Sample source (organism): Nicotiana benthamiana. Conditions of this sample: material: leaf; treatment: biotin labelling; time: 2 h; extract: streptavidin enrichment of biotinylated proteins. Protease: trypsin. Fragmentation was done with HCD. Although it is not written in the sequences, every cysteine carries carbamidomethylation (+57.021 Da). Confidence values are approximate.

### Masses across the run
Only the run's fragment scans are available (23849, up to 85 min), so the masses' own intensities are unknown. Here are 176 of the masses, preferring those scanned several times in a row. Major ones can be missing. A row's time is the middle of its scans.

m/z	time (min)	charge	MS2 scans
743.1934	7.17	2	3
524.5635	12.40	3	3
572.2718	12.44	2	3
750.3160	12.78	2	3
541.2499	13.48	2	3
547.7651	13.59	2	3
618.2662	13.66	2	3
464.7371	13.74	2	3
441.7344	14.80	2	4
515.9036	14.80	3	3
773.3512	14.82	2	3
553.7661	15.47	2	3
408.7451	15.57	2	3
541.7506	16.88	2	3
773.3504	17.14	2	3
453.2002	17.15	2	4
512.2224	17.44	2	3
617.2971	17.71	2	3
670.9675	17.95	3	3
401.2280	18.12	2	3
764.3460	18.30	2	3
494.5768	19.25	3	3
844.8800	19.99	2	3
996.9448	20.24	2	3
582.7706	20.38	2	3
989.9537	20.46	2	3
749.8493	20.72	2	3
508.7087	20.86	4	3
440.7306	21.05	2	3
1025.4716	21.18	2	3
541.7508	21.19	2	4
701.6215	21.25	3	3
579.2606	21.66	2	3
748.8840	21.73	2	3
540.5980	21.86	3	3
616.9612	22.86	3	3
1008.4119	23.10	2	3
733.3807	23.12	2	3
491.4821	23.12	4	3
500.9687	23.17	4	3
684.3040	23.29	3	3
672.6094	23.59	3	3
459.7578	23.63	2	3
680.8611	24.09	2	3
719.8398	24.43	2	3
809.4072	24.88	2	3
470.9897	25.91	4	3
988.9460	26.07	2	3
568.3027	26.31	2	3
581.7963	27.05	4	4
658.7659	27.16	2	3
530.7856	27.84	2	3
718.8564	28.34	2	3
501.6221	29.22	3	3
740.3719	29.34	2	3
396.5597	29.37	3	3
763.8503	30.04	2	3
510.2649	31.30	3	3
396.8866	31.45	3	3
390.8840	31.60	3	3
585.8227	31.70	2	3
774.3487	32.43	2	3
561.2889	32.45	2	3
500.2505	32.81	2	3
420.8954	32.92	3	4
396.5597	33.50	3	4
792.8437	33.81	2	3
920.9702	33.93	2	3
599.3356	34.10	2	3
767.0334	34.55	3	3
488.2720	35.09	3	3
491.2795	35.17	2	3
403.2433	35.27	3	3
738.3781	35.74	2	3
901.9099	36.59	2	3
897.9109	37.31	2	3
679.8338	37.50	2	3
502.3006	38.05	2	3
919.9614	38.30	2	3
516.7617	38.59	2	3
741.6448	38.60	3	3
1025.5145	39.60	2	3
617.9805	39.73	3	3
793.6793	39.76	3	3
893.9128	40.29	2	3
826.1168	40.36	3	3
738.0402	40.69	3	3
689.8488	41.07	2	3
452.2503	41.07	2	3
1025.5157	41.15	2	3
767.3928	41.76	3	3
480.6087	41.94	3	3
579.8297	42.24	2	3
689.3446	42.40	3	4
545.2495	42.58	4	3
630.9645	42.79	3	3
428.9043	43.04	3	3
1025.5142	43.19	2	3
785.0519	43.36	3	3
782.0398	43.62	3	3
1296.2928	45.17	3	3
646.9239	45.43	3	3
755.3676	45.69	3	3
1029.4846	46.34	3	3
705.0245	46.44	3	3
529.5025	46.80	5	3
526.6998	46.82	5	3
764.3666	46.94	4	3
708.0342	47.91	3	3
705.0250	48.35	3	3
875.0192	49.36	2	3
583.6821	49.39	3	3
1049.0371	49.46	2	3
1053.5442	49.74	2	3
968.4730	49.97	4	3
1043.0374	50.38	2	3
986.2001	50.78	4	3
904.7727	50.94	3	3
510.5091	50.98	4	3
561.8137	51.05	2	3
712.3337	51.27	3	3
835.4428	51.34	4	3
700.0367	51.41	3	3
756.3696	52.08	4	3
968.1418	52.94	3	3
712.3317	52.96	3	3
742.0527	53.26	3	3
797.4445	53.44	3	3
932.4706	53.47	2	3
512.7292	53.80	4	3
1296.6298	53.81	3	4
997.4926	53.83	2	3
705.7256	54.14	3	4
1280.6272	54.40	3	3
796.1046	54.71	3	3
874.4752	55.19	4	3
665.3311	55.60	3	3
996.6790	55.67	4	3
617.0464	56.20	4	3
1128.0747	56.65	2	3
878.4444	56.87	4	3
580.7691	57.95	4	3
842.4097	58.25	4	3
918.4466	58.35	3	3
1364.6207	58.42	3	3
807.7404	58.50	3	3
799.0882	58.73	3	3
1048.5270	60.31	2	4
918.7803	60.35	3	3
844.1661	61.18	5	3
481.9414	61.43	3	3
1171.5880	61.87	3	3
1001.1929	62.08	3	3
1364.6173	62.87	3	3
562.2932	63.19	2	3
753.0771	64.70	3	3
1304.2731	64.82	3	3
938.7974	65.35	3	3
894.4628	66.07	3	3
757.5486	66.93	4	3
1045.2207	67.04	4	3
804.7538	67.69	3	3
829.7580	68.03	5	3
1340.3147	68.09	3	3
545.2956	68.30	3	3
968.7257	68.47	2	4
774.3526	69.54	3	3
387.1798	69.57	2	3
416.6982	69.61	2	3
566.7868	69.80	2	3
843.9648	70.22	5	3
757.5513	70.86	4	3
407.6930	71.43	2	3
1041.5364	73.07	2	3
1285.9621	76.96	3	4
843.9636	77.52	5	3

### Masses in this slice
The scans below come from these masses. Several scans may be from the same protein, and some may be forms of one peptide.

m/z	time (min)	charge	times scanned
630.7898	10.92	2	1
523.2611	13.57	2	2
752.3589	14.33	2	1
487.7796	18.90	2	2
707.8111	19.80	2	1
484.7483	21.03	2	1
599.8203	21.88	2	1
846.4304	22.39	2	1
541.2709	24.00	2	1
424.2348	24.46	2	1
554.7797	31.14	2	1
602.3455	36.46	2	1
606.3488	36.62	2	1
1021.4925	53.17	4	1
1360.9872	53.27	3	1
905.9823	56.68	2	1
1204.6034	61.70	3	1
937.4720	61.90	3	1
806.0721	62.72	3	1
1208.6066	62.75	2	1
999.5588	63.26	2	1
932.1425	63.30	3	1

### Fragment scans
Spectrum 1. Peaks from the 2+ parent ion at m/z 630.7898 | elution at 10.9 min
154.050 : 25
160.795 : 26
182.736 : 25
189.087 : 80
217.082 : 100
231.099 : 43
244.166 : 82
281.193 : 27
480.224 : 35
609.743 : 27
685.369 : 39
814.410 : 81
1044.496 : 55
Explained peaks: y2 +PK 244.17, y7 685.37, y8 +E 814.41, y10 +TE 1044.50, b2 +SE 217.08, a2 189.09, int(ET) 231.10
Matches:
* SETEEANNAAPK (prob. 90%)

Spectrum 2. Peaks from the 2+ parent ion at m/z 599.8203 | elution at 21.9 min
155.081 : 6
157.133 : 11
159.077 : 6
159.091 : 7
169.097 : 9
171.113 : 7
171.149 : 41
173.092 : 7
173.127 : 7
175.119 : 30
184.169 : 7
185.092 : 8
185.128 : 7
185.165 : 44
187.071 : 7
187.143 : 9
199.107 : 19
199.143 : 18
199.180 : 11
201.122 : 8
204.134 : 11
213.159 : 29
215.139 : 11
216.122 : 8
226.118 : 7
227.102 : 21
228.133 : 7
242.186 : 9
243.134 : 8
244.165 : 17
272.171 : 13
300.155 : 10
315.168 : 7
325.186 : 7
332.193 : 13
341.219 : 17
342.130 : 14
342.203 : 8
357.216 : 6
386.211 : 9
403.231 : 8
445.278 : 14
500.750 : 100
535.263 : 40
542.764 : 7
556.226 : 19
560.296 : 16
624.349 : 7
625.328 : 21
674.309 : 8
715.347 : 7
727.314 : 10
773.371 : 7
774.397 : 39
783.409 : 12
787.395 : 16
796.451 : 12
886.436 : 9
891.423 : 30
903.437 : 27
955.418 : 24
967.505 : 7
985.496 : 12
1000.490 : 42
Explained peaks: y2 +GK 204.13, y3 +Q 332.19, y4 +I 445.28, y7 +DVD 774.40, y8 +E 903.44, y9 +P 1000.49, y9 2+ 500.75, b2 +VV 199.14, y3-NH3 315.17, a2 171.15, int(PED) 342.13, int(PEDVD) 556.23
Matches:
* VVPEDVDIQGK (prob. 99%)

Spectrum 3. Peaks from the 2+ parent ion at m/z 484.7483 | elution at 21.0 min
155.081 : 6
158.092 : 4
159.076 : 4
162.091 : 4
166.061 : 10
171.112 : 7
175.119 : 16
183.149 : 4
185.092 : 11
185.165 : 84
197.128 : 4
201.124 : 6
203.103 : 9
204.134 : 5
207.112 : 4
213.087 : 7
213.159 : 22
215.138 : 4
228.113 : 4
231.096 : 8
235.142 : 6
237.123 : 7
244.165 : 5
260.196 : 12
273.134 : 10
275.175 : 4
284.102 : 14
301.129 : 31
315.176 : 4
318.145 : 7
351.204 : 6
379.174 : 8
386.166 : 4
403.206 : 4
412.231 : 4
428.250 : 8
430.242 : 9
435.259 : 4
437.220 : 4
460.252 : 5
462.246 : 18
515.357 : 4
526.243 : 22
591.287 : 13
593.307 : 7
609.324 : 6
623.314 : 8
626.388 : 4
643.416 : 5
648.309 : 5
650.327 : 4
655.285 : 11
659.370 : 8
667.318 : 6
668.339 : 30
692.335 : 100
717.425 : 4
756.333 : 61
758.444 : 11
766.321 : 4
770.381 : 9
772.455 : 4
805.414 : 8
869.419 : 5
Explained peaks: y1 +R 175.12, y3 +GM(ox) 379.17, y4 +F 526.24, y5 +E 655.29, y6 +T 756.33, y7 +I 869.42, b2 +VI 213.16, y1-NH3 158.09, y3-CH4SO 315.18, y4-CH4SO 462.25, y5-CH4SO 591.29, y6-CH4SO 692.34, y7-CH4SO 805.41, a2 185.17
Matches:
* VITEFGM(ox)R (prob. 99%)

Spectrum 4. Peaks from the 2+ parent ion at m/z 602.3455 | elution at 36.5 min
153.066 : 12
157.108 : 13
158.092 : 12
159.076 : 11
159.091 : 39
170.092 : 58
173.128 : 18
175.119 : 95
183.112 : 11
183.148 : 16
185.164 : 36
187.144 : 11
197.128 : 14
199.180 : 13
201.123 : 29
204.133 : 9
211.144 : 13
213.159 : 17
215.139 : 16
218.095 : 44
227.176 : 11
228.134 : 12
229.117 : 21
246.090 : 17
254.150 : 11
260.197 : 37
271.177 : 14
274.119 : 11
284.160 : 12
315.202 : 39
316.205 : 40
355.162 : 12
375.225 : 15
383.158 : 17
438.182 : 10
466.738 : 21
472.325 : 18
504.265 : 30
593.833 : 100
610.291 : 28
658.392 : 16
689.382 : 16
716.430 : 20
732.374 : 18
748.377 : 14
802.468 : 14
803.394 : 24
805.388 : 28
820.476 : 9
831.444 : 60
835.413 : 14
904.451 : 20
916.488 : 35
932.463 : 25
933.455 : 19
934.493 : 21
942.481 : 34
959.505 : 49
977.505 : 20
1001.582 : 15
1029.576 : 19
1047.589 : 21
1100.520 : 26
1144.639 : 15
Explained peaks: y1 +R 175.12, y4 +ALL 472.33, y6 +GE 658.39, y8 +FE 934.49, y9 +I 1047.59, b6 732.37, b7 +A 803.39, b8 +L 916.49, b9 +L 1029.58, y1-H2O 157.11, y1-NH3 158.09, y2-NH3 271.18, a9 1001.58, p-NH3 2+ 593.83
Matches:
* RIFEGEALLR (prob. 99%)

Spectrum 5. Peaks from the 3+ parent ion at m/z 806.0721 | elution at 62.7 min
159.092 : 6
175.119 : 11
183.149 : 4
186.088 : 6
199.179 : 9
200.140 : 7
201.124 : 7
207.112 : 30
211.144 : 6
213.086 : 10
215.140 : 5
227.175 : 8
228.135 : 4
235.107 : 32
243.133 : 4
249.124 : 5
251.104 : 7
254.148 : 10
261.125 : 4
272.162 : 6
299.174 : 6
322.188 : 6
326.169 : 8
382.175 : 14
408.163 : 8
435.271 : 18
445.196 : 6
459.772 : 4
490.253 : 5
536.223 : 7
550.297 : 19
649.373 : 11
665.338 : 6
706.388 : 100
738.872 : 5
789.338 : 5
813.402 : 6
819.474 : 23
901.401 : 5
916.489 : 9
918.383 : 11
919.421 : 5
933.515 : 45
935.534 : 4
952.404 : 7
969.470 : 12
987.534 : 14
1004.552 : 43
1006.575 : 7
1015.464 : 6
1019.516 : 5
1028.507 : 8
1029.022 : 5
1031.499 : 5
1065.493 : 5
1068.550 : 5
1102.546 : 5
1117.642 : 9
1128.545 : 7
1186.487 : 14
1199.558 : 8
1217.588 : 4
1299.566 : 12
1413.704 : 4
Explained peaks: y1 +R 175.12, y2 +F 322.19, y3 +I 435.27, y4 +D 550.30, y5 +V 649.37, y6 +G 706.39, y7 +L 819.47, y8 +N 933.52, y9 +A 1004.55, y10 +L 1117.64, b2 +SF 235.11, b3 +F 382.18, b10 1186.49, b11 +L 1299.57, y8-NH3 916.49, y9-NH3 987.53, a2 207.11, int(QG) 186.09, int(LL-CO) 199.18, int(NL-CO) 200.14, int(PD) 213.09, int(LL) 227.18, int(NL) 228.14, int(PY) 261.13, int(PDL) 326.17
Matches:
* SFFPYM(ox)QGPDLLANLGVDIFR (prob. 99%)

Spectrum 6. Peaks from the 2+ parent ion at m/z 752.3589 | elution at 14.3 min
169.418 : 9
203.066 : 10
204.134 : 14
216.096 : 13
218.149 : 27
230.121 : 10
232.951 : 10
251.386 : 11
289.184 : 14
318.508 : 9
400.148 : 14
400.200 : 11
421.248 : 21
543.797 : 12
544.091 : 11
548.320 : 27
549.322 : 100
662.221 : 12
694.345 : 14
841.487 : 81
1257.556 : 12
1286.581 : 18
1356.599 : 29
Explained peaks: y2 +AK 218.15, y3 +A 289.18, y8 841.49, y8 2+ 421.25, y13 2+ 694.35, b2 +DS 203.07, b6 662.22, b13 1356.60, b4-H2O 400.15, int(SQ) 216.10
Matches:
* DSSQEDPREVAAAK as its M+1 isotope (prob. 90%)

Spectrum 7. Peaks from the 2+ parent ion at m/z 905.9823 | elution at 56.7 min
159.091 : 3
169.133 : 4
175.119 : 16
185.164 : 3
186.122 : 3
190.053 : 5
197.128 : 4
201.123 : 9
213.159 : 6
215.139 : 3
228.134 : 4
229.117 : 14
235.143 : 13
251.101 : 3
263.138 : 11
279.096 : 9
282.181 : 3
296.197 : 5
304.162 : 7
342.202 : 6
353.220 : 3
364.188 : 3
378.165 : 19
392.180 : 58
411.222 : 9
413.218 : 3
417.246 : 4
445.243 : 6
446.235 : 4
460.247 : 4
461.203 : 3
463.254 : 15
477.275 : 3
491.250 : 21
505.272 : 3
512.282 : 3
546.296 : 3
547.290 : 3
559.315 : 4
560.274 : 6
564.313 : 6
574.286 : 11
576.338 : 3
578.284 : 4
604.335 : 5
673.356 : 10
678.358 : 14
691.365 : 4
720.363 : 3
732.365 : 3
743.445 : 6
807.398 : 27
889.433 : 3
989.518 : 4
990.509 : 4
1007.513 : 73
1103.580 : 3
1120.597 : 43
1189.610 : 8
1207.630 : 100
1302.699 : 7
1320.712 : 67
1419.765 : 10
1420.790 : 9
Explained peaks: y1 +R 175.12, y2 +E 304.16, y3 +L 417.25, y4 +F 564.31, y5 +N 678.36, y6 +E 807.40, y8 +TV 1007.51, y9 +L 1120.60, y10 +S 1207.63, y11 +L 1320.71, b2 +LD 229.12, b3 +Y 392.18, b4 +V 491.25, b5 +L 604.34, b6 +S 691.37, y4-NH3 547.29, y7-NH3 889.43, y9-NH3 1103.58, y10-H2O 1189.61, y11-H2O 1302.70, b6-H2O 673.36, a2 201.12, a3 364.19, a4 463.25, a5 576.34, int(VL-CO) 185.16, int(LT-H2O) 197.13, int(VL) 213.16, int(LT) 215.14, int(YV-CO) 235.14, int(DY-CO) 251.10, int(YV) 263.14, int(DY) 279.10, int(DYV) 378.17
Matches:
* LDYVLSLTVENFLER (prob. 99%)

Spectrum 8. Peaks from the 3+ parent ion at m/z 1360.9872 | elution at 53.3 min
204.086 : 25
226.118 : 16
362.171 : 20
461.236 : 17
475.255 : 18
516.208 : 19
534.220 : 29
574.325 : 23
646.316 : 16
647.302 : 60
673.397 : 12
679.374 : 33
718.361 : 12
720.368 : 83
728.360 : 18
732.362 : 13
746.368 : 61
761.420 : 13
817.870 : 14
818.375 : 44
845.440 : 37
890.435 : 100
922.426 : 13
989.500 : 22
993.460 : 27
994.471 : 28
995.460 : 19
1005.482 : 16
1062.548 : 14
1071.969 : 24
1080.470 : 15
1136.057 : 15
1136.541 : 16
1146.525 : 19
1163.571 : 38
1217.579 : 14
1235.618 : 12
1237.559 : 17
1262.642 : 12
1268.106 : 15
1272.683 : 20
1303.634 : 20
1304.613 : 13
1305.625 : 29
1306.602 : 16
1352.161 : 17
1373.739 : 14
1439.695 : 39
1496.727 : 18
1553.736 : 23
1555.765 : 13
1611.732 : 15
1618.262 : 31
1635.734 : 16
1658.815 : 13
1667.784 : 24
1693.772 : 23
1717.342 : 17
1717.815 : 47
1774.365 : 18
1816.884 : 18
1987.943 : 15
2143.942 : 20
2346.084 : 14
Explained peaks: y4 461.24, y6 +NA 646.32, y8 +PF 890.44, y9 +V 989.50, y12 +GCV 1305.63, y14 +HL 1555.77, y21 2+ 1136.06, y22 2+ +Y 1217.58, y23 2+ +T 1268.11, y24 2+ +A 1303.63, y28 2+ 1496.73, y29 2+ +N 1553.74, y30 2+ +E 1618.26, y31 2+ +V 1667.78, y32 2+ +V 1717.34, b5 534.22, b6 +L 647.30, b7 +V 746.37, b8 +V 845.44, b32 2+ 1717.82, b5-H2O 516.21, b7-H2O 728.36, int(PTY) 362.17, int(PTYL) 475.26, int(PTYLV) 574.33
Matches:
* GDPTYLVVENDGTLATYGINAVCTHLGCVVPFNAAENK as its M+1 isotope (prob. 90%)

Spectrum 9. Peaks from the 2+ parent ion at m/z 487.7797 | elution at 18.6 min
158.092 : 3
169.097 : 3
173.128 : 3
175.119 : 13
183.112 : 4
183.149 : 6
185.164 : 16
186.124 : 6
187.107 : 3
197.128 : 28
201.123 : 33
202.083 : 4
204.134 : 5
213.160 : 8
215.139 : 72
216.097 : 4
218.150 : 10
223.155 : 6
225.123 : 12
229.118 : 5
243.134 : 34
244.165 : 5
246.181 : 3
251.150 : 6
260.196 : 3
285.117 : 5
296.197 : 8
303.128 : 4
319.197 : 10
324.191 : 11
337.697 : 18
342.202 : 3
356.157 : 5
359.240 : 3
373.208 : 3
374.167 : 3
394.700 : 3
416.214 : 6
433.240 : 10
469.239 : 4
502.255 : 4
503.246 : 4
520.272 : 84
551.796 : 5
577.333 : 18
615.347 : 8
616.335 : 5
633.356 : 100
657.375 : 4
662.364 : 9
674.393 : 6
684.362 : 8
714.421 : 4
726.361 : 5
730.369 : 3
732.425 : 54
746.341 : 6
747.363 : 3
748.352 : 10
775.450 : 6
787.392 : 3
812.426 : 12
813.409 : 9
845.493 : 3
Explained peaks: y2 +AK 218.15, y3 +T 319.20, y4 +N 433.24, y5 +S 520.27, y6 +L 633.36, y7 +V 732.43, b2 +EL 243.13, b3 +V 342.20, y2-NH3 201.12, y4-NH3 416.21, y5-NH3 503.25, y6-H2O 615.35, y6-NH3 616.34, y7-H2O 714.42, b2-H2O 225.12, b3-H2O 324.19, a2 215.14, int(LV-CO) 185.16, int(SN) 202.08, int(LV) 213.16, int(NT) 216.10, int(SNT-H2O) 285.12, int(SNT) 303.13, int(SNTA) 374.17
Matches:
* ELVLSNTAK (prob. 99%)

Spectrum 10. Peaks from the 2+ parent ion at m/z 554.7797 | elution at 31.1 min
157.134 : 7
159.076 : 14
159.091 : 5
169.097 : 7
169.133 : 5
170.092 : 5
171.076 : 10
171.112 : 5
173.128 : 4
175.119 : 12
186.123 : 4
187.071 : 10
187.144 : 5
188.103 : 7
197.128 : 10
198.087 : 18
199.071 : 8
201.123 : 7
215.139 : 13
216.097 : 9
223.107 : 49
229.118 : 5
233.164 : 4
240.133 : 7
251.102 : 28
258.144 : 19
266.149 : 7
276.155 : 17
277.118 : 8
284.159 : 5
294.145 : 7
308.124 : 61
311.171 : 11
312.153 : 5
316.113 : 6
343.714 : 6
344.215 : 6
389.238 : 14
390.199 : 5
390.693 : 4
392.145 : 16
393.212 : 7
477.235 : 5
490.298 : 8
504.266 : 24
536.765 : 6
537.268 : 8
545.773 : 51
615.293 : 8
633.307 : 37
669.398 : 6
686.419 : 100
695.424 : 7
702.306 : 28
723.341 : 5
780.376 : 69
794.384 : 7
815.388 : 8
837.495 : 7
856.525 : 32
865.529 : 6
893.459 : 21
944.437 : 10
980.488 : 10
Explained peaks: y2 +EK 276.16, y3 +I 389.24, y4 +D 504.27, y5 +E 633.31, y6 +F 780.38, y6 2+ 390.69, y7 +I 893.46, y8 +S 980.49, b2 +QS 216.10, y2-H2O 258.14, y5-H2O 615.29, b2-H2O 198.09, b2-NH3 199.07, b3-H2O 311.17, b3-NH3 312.15, b6-H2O 702.31, b7-H2O 815.39, b8-H2O 944.44, a2 188.10, p-H2O 2+ 545.77, int(SI-CO) 173.13, int(SI) 201.12, int(DI) 229.12, int(FE) 277.12, int(IFE) 390.20, int(FED) 392.15, int(SIFE) 477.24
Matches:
* QSIFEDIEK (prob. 99%)
Apparently also in the isolation window: SYGLPVITTR, 2+, precursor 553.81. Ions: y1 175.12, b2 251.10, b3 308.12, y4 490.30, y6 686.42, y8 856.53

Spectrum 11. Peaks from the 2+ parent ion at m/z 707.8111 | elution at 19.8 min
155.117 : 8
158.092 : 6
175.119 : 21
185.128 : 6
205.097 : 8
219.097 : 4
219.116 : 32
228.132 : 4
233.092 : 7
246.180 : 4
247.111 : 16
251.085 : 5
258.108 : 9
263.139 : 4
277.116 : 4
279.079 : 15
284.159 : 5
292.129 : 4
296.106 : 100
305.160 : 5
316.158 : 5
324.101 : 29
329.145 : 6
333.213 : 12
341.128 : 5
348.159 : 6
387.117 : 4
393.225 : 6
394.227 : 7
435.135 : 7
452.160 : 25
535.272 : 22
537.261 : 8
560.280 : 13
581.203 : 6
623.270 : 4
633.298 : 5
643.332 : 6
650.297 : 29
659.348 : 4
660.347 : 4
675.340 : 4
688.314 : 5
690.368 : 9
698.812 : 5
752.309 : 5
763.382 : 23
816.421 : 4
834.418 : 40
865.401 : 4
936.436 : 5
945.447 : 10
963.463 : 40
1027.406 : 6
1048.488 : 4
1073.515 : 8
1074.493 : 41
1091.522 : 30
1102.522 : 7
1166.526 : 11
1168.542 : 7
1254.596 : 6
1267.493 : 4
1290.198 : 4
Explained peaks: y2 +VK 246.18, y3 +S 333.21, y5 +SD 535.27, y6 +D 650.30, y7 +I 763.38, y8 +A 834.42, y9 +E 963.46, y10 +Q 1091.52, b2 +CY 324.10, b3 +Q 452.16, b4 +E 581.20, y9-H2O 945.45, y10-H2O 1073.52, y10-NH3 1074.49, y10-H2O 2+ 537.26, b3-NH3 435.14, a2 296.11, p-H2O 2+ 698.81, int(AI) 185.13, int(QE) 258.11, int(YQ) 292.13, int(QEA) 329.15
Matches:
* CYQEAIDSDSVK (prob. 99%)

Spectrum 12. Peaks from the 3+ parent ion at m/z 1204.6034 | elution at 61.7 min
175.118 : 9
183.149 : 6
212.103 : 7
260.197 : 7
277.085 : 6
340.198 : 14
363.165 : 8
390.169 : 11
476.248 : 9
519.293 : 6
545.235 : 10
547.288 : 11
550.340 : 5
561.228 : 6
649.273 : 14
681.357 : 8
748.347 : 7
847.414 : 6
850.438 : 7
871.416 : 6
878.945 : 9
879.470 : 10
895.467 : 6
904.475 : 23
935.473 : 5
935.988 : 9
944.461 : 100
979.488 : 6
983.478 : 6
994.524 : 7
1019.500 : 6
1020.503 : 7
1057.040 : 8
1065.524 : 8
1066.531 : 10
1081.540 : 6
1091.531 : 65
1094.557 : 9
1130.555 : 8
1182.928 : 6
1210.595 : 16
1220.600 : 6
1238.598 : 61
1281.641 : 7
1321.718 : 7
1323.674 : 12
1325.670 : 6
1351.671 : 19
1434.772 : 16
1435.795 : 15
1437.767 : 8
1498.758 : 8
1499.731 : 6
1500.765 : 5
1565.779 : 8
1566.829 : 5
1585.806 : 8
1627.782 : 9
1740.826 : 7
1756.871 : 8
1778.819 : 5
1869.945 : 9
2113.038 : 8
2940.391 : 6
Explained peaks: y1 +R 175.12, y5 649.27, y6 +V 748.35, y7 +V 847.41, y8 +P 944.46, y9 +F 1091.53, y10 +F 1238.60, y11 +I 1351.67, y13 +EM(ox) 1627.78, y14 +L 1740.83, b3 +FTN 363.17, b4 +I 476.25, b5 +A 547.29, b17 1756.87, b17 2+ 878.95, b18 +I 1869.95, b18 2+ 935.47, y10-H2O 1220.60, y16-NH3 2+ 983.48, a5 519.29, int(PGG) 212.10, int(EM(ox)) 277.09, int(PGGK) 340.20, int(LEM(ox)) 390.17
Matches:
* FTNIAPGGKPISVTDEEILEM(ox)IFFPVVNEACR as its M+2 isotope (prob. 90%)

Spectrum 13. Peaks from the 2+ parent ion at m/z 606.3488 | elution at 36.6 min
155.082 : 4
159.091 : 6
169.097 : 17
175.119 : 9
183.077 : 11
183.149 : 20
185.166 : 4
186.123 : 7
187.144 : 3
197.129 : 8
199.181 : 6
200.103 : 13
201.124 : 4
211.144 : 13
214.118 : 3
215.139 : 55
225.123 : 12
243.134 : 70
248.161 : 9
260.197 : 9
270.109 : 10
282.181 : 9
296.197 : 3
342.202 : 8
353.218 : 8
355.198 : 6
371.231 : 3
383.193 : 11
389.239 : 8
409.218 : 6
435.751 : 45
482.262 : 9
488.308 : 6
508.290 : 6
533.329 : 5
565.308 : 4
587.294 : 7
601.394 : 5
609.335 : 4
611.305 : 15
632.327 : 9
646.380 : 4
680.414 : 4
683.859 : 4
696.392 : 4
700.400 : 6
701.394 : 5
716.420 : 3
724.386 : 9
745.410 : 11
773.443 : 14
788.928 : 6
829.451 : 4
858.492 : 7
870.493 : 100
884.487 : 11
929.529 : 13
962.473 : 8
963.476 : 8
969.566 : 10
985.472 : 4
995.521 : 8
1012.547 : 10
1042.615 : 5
Explained peaks: y2 +LK 260.20, y3 +E 389.24, y4 +V 488.31, y5 +I 601.39, y6 +D 716.42, y7 +G 773.44, y8 +P 870.49, y8 2+ 435.75, y9 +V 969.57, b2 +EL 243.13, b3 +V 342.20, b6 +PGD 611.31, b7 +I 724.39, y3-H2O 371.23, b2-H2O 225.12, a2 215.14, a7 696.39, int(PG) 155.08, int(VP) 197.13, int(PGD) 270.11, int(PGDI) 383.19, int(PGDIV) 482.26
Matches:
* ELVPGDIVELK (prob. 99%)

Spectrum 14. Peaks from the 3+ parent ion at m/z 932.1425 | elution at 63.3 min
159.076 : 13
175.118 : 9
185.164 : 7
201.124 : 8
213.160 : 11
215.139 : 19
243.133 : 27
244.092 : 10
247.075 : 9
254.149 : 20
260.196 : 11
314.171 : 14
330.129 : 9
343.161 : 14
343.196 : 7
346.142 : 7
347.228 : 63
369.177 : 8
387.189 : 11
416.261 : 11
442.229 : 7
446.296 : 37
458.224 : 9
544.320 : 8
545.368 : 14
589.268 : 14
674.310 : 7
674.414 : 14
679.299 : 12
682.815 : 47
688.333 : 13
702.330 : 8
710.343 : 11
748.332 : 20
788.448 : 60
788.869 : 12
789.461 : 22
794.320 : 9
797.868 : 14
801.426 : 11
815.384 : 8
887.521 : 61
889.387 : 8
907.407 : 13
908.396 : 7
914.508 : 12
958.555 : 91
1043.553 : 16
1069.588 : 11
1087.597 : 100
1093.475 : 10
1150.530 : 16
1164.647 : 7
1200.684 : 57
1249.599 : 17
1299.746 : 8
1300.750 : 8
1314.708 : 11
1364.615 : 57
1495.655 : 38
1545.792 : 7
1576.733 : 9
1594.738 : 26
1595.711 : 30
Explained peaks: y2 +LK 260.20, y3 +S 347.23, y4 +V 446.30, y5 +V 545.37, y6 +E 674.41, y7 +N 788.45, y8 +V 887.52, y9 +A 958.56, y10 +E 1087.60, y11 +I 1200.68, y12 +V 1299.75, y14 +DM 1545.79, b2 +GT 159.08, b4 +LD 387.19, b6 +YE 679.30, b7 +D 794.32, b8 +L 907.41, b10 +KD 1150.53, b11 +V 1249.60, b12 +D 1364.62, b12 2+ 682.82, b13 +M 1495.66, b13 2+ 748.33, b14 +V 1594.74, b14 2+ 797.87, y4-NH3 2+ 215.14, y10-H2O 1069.59, b3-H2O 254.15, b4-H2O 369.18, b8-H2O 889.39, b12-NH3 2+ 674.31, b14-H2O 1576.73, b14-H2O 2+ 788.87, int(VI-CO) 185.16, int(SL) 201.12, int(VI) 213.16, int(IE) 243.13, int(NE) 244.09, int(DM) 247.08, int(IEA) 314.17, int(DVD) 330.13, int(VNE) 343.16, int(KDV) 343.20, int(VDM) 346.14, int(VNEV) 442.23, int(KDVD) 458.22, y12 iso1 1300.75
Matches:
* GTLDYEDLKDVDMVIEAVNEVVSLK (prob. 99%)

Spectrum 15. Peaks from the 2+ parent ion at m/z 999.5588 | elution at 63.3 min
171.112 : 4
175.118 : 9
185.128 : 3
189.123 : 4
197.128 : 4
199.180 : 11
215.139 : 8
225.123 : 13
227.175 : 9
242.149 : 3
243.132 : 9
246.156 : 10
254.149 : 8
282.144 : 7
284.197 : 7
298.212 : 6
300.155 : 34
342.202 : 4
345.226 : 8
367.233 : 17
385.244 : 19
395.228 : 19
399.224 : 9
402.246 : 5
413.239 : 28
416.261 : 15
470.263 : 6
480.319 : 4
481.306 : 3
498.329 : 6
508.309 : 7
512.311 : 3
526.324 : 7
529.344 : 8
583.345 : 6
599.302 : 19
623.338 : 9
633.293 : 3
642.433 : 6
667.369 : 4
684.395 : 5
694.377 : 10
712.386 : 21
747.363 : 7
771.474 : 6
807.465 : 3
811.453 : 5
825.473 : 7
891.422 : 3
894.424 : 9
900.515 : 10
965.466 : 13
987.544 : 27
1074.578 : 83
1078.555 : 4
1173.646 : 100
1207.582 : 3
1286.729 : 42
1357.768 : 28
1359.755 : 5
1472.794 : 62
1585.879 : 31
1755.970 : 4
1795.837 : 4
Explained peaks: y1 +R 175.12, y2 +A 246.16, y3 +V 345.23, y4 +A 416.26, y5 +L 529.34, y6 +L 642.43, y7 +E 771.47, y8 +E 900.52, y9 +S 987.54, y10 +S 1074.58, y11 +V 1173.65, y12 +I 1286.73, y13 +A 1357.77, y14 +D 1472.79, y15 +I 1585.88, y17 +GL 1755.97, b2 +EL 243.13, b3 +G 300.16, b4 +L 413.24, b5 +I 526.32, b7 +DA 712.39, b8 +I 825.47, b2-H2O 225.12, b3-H2O 282.14, b4-H2O 395.23, b5-H2O 508.31, b6-H2O 623.34, b7-H2O 694.38, b8-H2O 807.47, a2 215.14, a4 385.24, a5 498.33, a7 684.40, int(LG) 171.11, int(AI) 185.13, int(LI-CO) 199.18, int(LI) 227.18, int(AVA) 242.15, int(LGL) 284.20, int(LLA) 298.21, int(LID) 342.20, int(GLID) 399.22
Matches:
* ELGLIDAIVSSEELLAVAR (prob. 99%)

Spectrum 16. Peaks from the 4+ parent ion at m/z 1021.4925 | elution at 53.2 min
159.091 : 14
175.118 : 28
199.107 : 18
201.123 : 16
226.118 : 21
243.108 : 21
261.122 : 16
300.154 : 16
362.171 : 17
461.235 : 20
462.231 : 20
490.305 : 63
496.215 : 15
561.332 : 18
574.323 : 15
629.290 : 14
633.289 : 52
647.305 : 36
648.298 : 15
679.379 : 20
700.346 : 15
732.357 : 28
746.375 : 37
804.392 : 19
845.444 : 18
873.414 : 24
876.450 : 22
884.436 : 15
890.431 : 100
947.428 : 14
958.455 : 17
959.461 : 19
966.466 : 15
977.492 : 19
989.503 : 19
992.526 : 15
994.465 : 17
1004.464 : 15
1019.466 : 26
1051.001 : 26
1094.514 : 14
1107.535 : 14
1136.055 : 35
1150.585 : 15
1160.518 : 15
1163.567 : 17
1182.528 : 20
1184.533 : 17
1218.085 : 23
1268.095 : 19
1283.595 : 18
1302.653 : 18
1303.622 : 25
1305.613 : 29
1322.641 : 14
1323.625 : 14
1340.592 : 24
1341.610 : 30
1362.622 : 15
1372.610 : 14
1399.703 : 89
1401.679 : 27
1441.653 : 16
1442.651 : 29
Explained peaks: y4 461.24, y8 890.43, y9 +V 989.50, y12 +GCV 1305.61, y17 2+ 958.46, y19 2+ +NA 1051.00, y20 2+ +I 1107.54, y21 2+ +G 1136.06, y23 2+ +TY 1268.10, y24 2+ +A 1303.62, b6 647.31, b7 +V 746.38, b8 +V 845.44, y8-NH3 873.41, y13-NH3 1401.68, b6-H2O 629.29, b25-H2O 2+ 1322.64, int(PTY) 362.17, int(PTYLV) 574.32
Matches:
* GDPTYLVVENDGTLATYGINAVCTHLGCVVPFNAAENK as its M+3 isotope (prob. 50%)
* GDPTYLVVEN(deam)DGTLATYGINAVCTHLGCVVPFNAAENK as its M+2 isotope (prob. 35%)
The 1 Da shift has two readings: isotope or deamidation.

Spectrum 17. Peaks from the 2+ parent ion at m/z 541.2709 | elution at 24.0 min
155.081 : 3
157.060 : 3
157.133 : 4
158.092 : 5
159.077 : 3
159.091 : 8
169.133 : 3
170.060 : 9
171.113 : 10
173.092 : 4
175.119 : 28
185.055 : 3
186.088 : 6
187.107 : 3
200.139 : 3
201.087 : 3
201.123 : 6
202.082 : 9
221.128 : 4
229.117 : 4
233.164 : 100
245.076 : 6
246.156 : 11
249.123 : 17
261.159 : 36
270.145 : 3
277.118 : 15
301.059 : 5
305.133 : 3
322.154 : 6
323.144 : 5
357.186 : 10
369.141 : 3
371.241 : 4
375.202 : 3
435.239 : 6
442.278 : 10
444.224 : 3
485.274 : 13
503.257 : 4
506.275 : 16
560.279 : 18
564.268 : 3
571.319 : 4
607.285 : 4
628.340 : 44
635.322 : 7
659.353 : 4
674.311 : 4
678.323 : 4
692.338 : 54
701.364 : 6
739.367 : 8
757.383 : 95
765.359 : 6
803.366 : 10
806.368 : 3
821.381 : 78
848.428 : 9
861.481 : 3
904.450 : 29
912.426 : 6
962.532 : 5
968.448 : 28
Explained peaks: y1 +R 175.12, y2 +M(ox) 322.15, y3 +L 435.24, y4 +A 506.28, y5 +E 635.32, y6 +G 692.34, y7 +E 821.38, y8 +F 968.45, b2 +IF 261.16, y1-NH3 158.09, y3-CH4SO 371.24, y4-CH4SO 442.28, y5-CH4SO 571.32, y6-CH4SO 628.34, y7-CH4SO 757.38, y7-H2O 803.37, y8-CH4SO 904.45, a2 233.16, int(EA-CO) 173.09, int(EA) 201.09, int(FE-CO) 249.12, int(FE) 277.12
Matches:
* IFEGEALM(ox)R (prob. 99%)

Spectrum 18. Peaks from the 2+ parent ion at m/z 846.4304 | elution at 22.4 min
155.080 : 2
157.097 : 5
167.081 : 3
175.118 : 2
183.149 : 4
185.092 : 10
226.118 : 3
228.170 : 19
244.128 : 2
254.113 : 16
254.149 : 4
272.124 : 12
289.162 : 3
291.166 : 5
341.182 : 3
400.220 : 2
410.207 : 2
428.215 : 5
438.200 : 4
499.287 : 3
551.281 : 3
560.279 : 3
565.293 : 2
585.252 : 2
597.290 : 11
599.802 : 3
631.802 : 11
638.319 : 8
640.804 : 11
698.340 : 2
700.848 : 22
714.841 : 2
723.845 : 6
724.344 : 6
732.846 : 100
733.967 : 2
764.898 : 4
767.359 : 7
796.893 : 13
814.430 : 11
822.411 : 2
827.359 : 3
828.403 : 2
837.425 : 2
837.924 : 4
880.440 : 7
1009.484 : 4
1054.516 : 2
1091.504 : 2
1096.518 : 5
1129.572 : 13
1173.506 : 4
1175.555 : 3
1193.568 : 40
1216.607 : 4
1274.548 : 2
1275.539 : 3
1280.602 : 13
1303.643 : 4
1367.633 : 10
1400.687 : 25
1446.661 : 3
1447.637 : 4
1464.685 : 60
Explained peaks: y3 +GSK 291.17, y4 +M(ox) 438.20, y5 +L 551.28, y6 +S 638.32, y7 +E 767.36, y8 +L 880.44, y9 +E 1009.48, y10 +S 1096.52, y11 +P 1193.57, y11 2+ 597.29, y12 +S 1280.60, y12 2+ 640.80, y13 +S 1367.63, y14 +P 1464.69, y14 2+ 732.85, y15 2+ +K 796.89, b2 +VK 228.17, b5 +PSS 499.29, y11-CH4SO 1129.57, y11-H2O 1175.56, y11-CH4SO 2+ 565.29, y12-CH4SO 1216.61, y12-H2O 2+ 631.80, y13-CH4SO 1303.64, y14-CH4SO 1400.69, y14-CH4SO 2+ 700.85, y14-H2O 2+ 723.85, y15-CH4SO 2+ 764.90, p-CH4SO 2+ 814.43, p-H2O 2+ 837.43, int(PS-CO) 157.10, int(PS-H2O) 167.08, int(PS) 185.09, int(PSS-H2O) 254.11, int(PSS) 272.12, int(KPSS) 400.22, int(PSSPSE) 585.25, y14-H2O 2+ iso1 724.34, p-H2O 2+ iso1 837.92
Matches:
* VKPSSPSELESLM(ox)GSK (prob. 99%)

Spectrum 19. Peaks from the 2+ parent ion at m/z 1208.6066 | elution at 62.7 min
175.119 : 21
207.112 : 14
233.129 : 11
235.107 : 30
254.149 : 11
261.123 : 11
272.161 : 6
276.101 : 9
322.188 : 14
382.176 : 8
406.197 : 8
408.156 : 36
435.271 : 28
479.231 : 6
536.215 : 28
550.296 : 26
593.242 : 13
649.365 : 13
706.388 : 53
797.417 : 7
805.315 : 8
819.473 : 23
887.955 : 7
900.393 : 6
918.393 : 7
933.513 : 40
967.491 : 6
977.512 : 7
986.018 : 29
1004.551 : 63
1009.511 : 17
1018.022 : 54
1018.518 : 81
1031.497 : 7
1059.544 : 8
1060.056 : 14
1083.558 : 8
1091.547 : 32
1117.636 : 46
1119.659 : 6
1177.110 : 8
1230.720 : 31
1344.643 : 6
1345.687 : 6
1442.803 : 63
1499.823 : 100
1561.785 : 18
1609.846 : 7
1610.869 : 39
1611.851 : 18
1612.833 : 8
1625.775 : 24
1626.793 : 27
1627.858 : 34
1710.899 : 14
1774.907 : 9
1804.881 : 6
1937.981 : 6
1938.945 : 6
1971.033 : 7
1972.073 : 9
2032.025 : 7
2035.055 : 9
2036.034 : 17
Same neutral mass as scan 5, at another charge and at about the same time. Recurring here: scan 5's y3, y4, y5, y6, y7, y8, y9 and y10.
Explained peaks: y1 +R 175.12, y2 +F 322.19, y3 +I 435.27, y4 +D 550.30, y5 +V 649.37, y6 +G 706.39, y7 +L 819.47, y8 +N 933.51, y9 +A 1004.55, y10 +L 1117.64, y11 +L 1230.72, y13 +PD 1442.80, y14 +G 1499.82, y15 +Q 1627.86, y16 +M(ox) 1774.91, y16 2+ 887.96, y17 +Y 1937.98, y18 +P 2035.06, y18 2+ 1018.02, y19 2+ +F 1091.55, b2 +SF 235.11, b3 +F 382.18, b4 +P 479.23, y15-NH3 1610.87, y18-CH4SO 1971.03, y18-CH4SO 2+ 986.02, y18-NH3 2+ 1009.51, a2 207.11, int(PY-CO) 233.13, int(PY) 261.12, int(M(ox)Q) 276.10, int(PYM(ox)) 408.16, int(PYM(ox)Q) 536.22, int(PYM(ox)QG) 593.24, y18 2+ iso1 1018.52
Matches:
* SFFPYM(ox)QGPDLLANLGVDIFR (prob. 99%)

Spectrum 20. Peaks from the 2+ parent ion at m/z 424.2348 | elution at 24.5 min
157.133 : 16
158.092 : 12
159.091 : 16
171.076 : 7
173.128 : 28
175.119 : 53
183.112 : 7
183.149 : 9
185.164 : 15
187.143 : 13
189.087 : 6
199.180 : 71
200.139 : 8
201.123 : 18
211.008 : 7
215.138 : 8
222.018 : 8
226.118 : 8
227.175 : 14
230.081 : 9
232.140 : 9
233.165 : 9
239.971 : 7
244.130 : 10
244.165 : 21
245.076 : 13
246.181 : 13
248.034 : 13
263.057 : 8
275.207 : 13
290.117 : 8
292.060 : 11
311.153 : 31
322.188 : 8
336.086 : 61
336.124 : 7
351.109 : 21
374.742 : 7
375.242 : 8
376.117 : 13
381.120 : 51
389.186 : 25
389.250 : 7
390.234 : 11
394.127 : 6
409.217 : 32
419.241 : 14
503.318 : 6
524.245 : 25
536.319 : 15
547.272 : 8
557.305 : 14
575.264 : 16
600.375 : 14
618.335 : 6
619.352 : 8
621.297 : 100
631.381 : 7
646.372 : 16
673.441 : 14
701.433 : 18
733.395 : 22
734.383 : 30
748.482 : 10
Explained peaks: y1 +R 175.12, y2 +F 322.19, y3 +S 409.22, y4 +D 524.25, y5 +P 621.30, y5 2+ 311.15, y6 +L 734.38, b2 +IL 227.18, y1-NH3 158.09, a2 199.18
Matches:
* ILPDSFR (prob. 90%)

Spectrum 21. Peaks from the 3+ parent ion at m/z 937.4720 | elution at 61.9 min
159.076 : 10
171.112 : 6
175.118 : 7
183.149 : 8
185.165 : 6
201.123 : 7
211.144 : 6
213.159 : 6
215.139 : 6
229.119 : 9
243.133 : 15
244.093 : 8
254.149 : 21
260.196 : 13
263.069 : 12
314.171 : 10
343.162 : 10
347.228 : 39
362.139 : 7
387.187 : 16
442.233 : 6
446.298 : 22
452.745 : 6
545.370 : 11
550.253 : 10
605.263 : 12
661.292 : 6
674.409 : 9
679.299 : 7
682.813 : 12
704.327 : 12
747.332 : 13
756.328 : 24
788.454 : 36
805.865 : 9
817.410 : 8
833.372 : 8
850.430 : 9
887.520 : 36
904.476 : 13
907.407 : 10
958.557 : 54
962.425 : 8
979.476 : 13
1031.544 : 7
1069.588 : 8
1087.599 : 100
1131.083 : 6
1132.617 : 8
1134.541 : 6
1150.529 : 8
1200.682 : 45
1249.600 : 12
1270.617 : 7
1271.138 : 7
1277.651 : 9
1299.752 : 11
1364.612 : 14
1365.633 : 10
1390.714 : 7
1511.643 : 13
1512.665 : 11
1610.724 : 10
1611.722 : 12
Compared with scan 14, the neutral mass is about 15.99 Da heavier. Recurring here: that scan's y5, y6, y7, y8, y9, y10, y11 and y12. Shifted by that mass, divided by the ion's charge: that scan's b13 to 1511.64, b13 2+ to 756.33, b14 to 1610.72, b14 2+ to 805.87.
Explained peaks: y2 +LK 260.20, y3 +S 347.23, y4 +V 446.30, y5 +V 545.37, y6 +E 674.41, y7 +N 788.45, y8 +V 887.52, y9 +A 958.56, y10 +E 1087.60, y11 +I 1200.68, y12 +V 1299.75, y20 2+ 1131.08, b2 +GT 159.08, b4 +LD 387.19, b5 +Y 550.25, b6 +E 679.30, b8 +DL 907.41, b10 +KD 1150.53, b11 +V 1249.60, b12 +D 1364.61, b12 2+ 682.81, b13 +M(ox) 1511.64, b13 2+ 756.33, b14 +V 1610.72, b14 2+ 805.87, y4-NH3 2+ 215.14, y10-H2O 1069.59, b3-H2O 254.15, b6-H2O 661.29, b13-H2O 2+ 747.33, int(AV) 171.11, int(VI-CO) 185.17, int(SL) 201.12, int(VI) 213.16, int(LD) 229.12, int(IE) 243.13, int(NE) 244.09, int(DM(ox)) 263.07, int(IEA) 314.17, int(VNE) 343.16, int(VDM(ox)) 362.14, int(VNEV) 442.23, b14 iso1 1611.72
Matches:
* GTLDYEDLKDVDM(ox)VIEAVNEVVSLK (prob. 99%)

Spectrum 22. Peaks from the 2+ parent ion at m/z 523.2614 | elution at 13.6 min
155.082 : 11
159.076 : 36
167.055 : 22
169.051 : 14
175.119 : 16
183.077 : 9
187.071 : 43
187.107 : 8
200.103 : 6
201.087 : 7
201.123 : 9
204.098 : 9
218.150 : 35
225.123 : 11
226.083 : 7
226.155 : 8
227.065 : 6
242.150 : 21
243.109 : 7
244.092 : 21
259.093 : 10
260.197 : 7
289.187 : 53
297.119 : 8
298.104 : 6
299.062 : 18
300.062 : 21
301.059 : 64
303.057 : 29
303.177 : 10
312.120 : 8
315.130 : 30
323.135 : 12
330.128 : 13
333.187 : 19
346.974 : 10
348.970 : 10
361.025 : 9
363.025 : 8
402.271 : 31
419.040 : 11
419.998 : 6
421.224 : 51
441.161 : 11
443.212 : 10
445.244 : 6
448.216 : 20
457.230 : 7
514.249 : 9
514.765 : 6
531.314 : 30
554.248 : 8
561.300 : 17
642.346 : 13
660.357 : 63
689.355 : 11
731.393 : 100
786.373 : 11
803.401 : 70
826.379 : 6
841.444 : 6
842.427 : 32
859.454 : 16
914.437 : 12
Explained peaks: y2 +AK 218.15, y3 +A 289.19, y4 +I 402.27, y5 +E 531.31, y6 +E 660.36, y7 +A 731.39, y8 +Q 859.45, b2 +AD 187.07, b3 +Q 315.13, y2-NH3 201.12, y6-H2O 642.35, y8-H2O 841.44, y8-NH3 842.43, y8-H2O 2+ 421.22, b3-H2O 297.12, b3-NH3 298.10, a2 159.08, int(AE-H2O) 183.08, int(QA) 200.10, int(AE) 201.09, int(DQ) 244.09, int(EE) 259.09, int(AEE-H2O) 312.12, int(AEE) 330.13, int(AEEI) 443.21
Matches:
* ADQAEEIAAK (prob. 99%)
Apparently also in the isolation window: LQNQIDSAR, 2+, precursor 522.78. Ions: y1 175.12, b2 242.15, y3 333.19, y4 448.22, y5 561.30, y6 689.36, y7 803.40

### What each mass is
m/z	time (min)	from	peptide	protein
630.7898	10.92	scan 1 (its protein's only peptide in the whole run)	SETEEANNAAPK	Uncharacterized protein LOC104215637 (A0A1U7VBP6) (rests on one peptide)
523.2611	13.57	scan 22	ADQAEEIAAK	Succinate--CoA ligase [ADP-forming] subunit beta, mitochondrial (A0A1U7XVX2)
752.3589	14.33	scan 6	DSSQEDPREVAAAK as its M+1 isotope	Succinate--CoA ligase [ADP-forming] subunit beta, mitochondrial (A0A1U7XVX2)
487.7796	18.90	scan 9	ELVLSNTAK	Peroxisomal fatty acid beta-oxidation multifunctional protein AIM1-like isoform X1 (A0A1S4DBW8)
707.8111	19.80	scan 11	CYQEAIDSDSVK	Peroxisomal fatty acid beta-oxidation multifunctional protein AIM1-like isoform X1 (A0A1S4DBW8)
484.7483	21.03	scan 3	VITEFGM(ox)R	Peroxisomal fatty acid beta-oxidation multifunctional protein AIM1-like isoform X1 (A0A1S4DBW8)
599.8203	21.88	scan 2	VVPEDVDIQGK	P-type Ca(2+) transporter (A0A1S3Z055)
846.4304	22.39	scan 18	VKPSSPSELESLM(ox)GSK	Glycine cleavage system H protein (A0A1U7YX88)
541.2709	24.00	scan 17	IFEGEALM(ox)R	a variant or close relative of 40S ribosomal protein S9-2-like (A0A1U7YIB0)
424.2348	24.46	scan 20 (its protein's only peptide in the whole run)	ILPDSFR	Plant intracellular Ras-group-related LRR protein 4-like (A0A1U7WX21) (rests on one peptide)
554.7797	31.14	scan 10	QSIFEDIEK	Peroxisomal fatty acid beta-oxidation multifunctional protein AIM1-like isoform X1 (A0A1S4DBW8)
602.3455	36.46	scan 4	RIFEGEALLR	40S ribosomal protein S9-2-like (A0A1U7YIB0)
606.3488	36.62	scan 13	ELVPGDIVELK	P-type Ca(2+) transporter (A0A1S3Z055)
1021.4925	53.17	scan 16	GDPTYLVVENDGTLATYGINAVCTHLGCVVPFNAAENK as its M+3 isotope (uncertain)	petC2 (or a close relative)
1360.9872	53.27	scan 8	GDPTYLVVENDGTLATYGINAVCTHLGCVVPFNAAENK as its M+1 isotope	petC2 (or a close relative)
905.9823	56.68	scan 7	LDYVLSLTVENFLER	40S ribosomal protein S9-2-like (A0A1U7YIB0)
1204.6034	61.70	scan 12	FTNIAPGGKPISVTDEEILEM(ox)IFFPVVNEACR as its M+2 isotope	Peroxisomal fatty acid beta-oxidation multifunctional protein AIM1-like isoform X1 (A0A1S4DBW8)
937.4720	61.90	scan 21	GTLDYEDLKDVDM(ox)VIEAVNEVVSLK	Peroxisomal fatty acid beta-oxidation multifunctional protein AIM1-like isoform X1 (A0A1S4DBW8)
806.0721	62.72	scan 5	SFFPYM(ox)QGPDLLANLGVDIFR	Peroxisomal fatty acid beta-oxidation multifunctional protein AIM1-like isoform X1 (A0A1S4DBW8)
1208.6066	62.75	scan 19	SFFPYM(ox)QGPDLLANLGVDIFR	Peroxisomal fatty acid beta-oxidation multifunctional protein AIM1-like isoform X1 (A0A1S4DBW8)
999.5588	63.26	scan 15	ELGLIDAIVSSEELLAVAR	Peroxisomal fatty acid beta-oxidation multifunctional protein AIM1-like isoform X1 (A0A1S4DBW8)
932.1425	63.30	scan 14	GTLDYEDLKDVDMVIEAVNEVVSLK	Peroxisomal fatty acid beta-oxidation multifunctional protein AIM1-like isoform X1 (A0A1S4DBW8)

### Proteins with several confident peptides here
- Scans 2 and 13: 2 peptides of P-type Ca(2+) transporter (LOC107781299, A0A1S3Z055, Nicotiana tabacum). These scans cover residues 169-179 and 218-228 of its 1062 residues.
- Scans 3, 5, 9, 10, 11, 12, 14, 15, 19 and 21: 8 peptides of Peroxisomal fatty acid beta-oxidation multifunctional protein AIM1-like isoform X1 (LOC107828149, A0A1S4DBW8, Nicotiana tabacum). These scans cover residues 40-51, 177-195, 268-276, 374-407, 493-513, 517-524 and 602-633 of its 710 residues.
- Scans 4, 7 and 17: 3 peptides of 40S ribosomal protein S9-2-like (LOC104244773, A0A1U7YIB0, Nicotiana sylvestris) or of its close relatives.
- Scans 6 and 22: 2 peptides of Succinate--CoA ligase [ADP-forming] subunit beta, mitochondrial (LOC104238071, A0A1U7XVX2, Nicotiana sylvestris). These scans cover residues 101-110 and 269-282 of its 421 residues.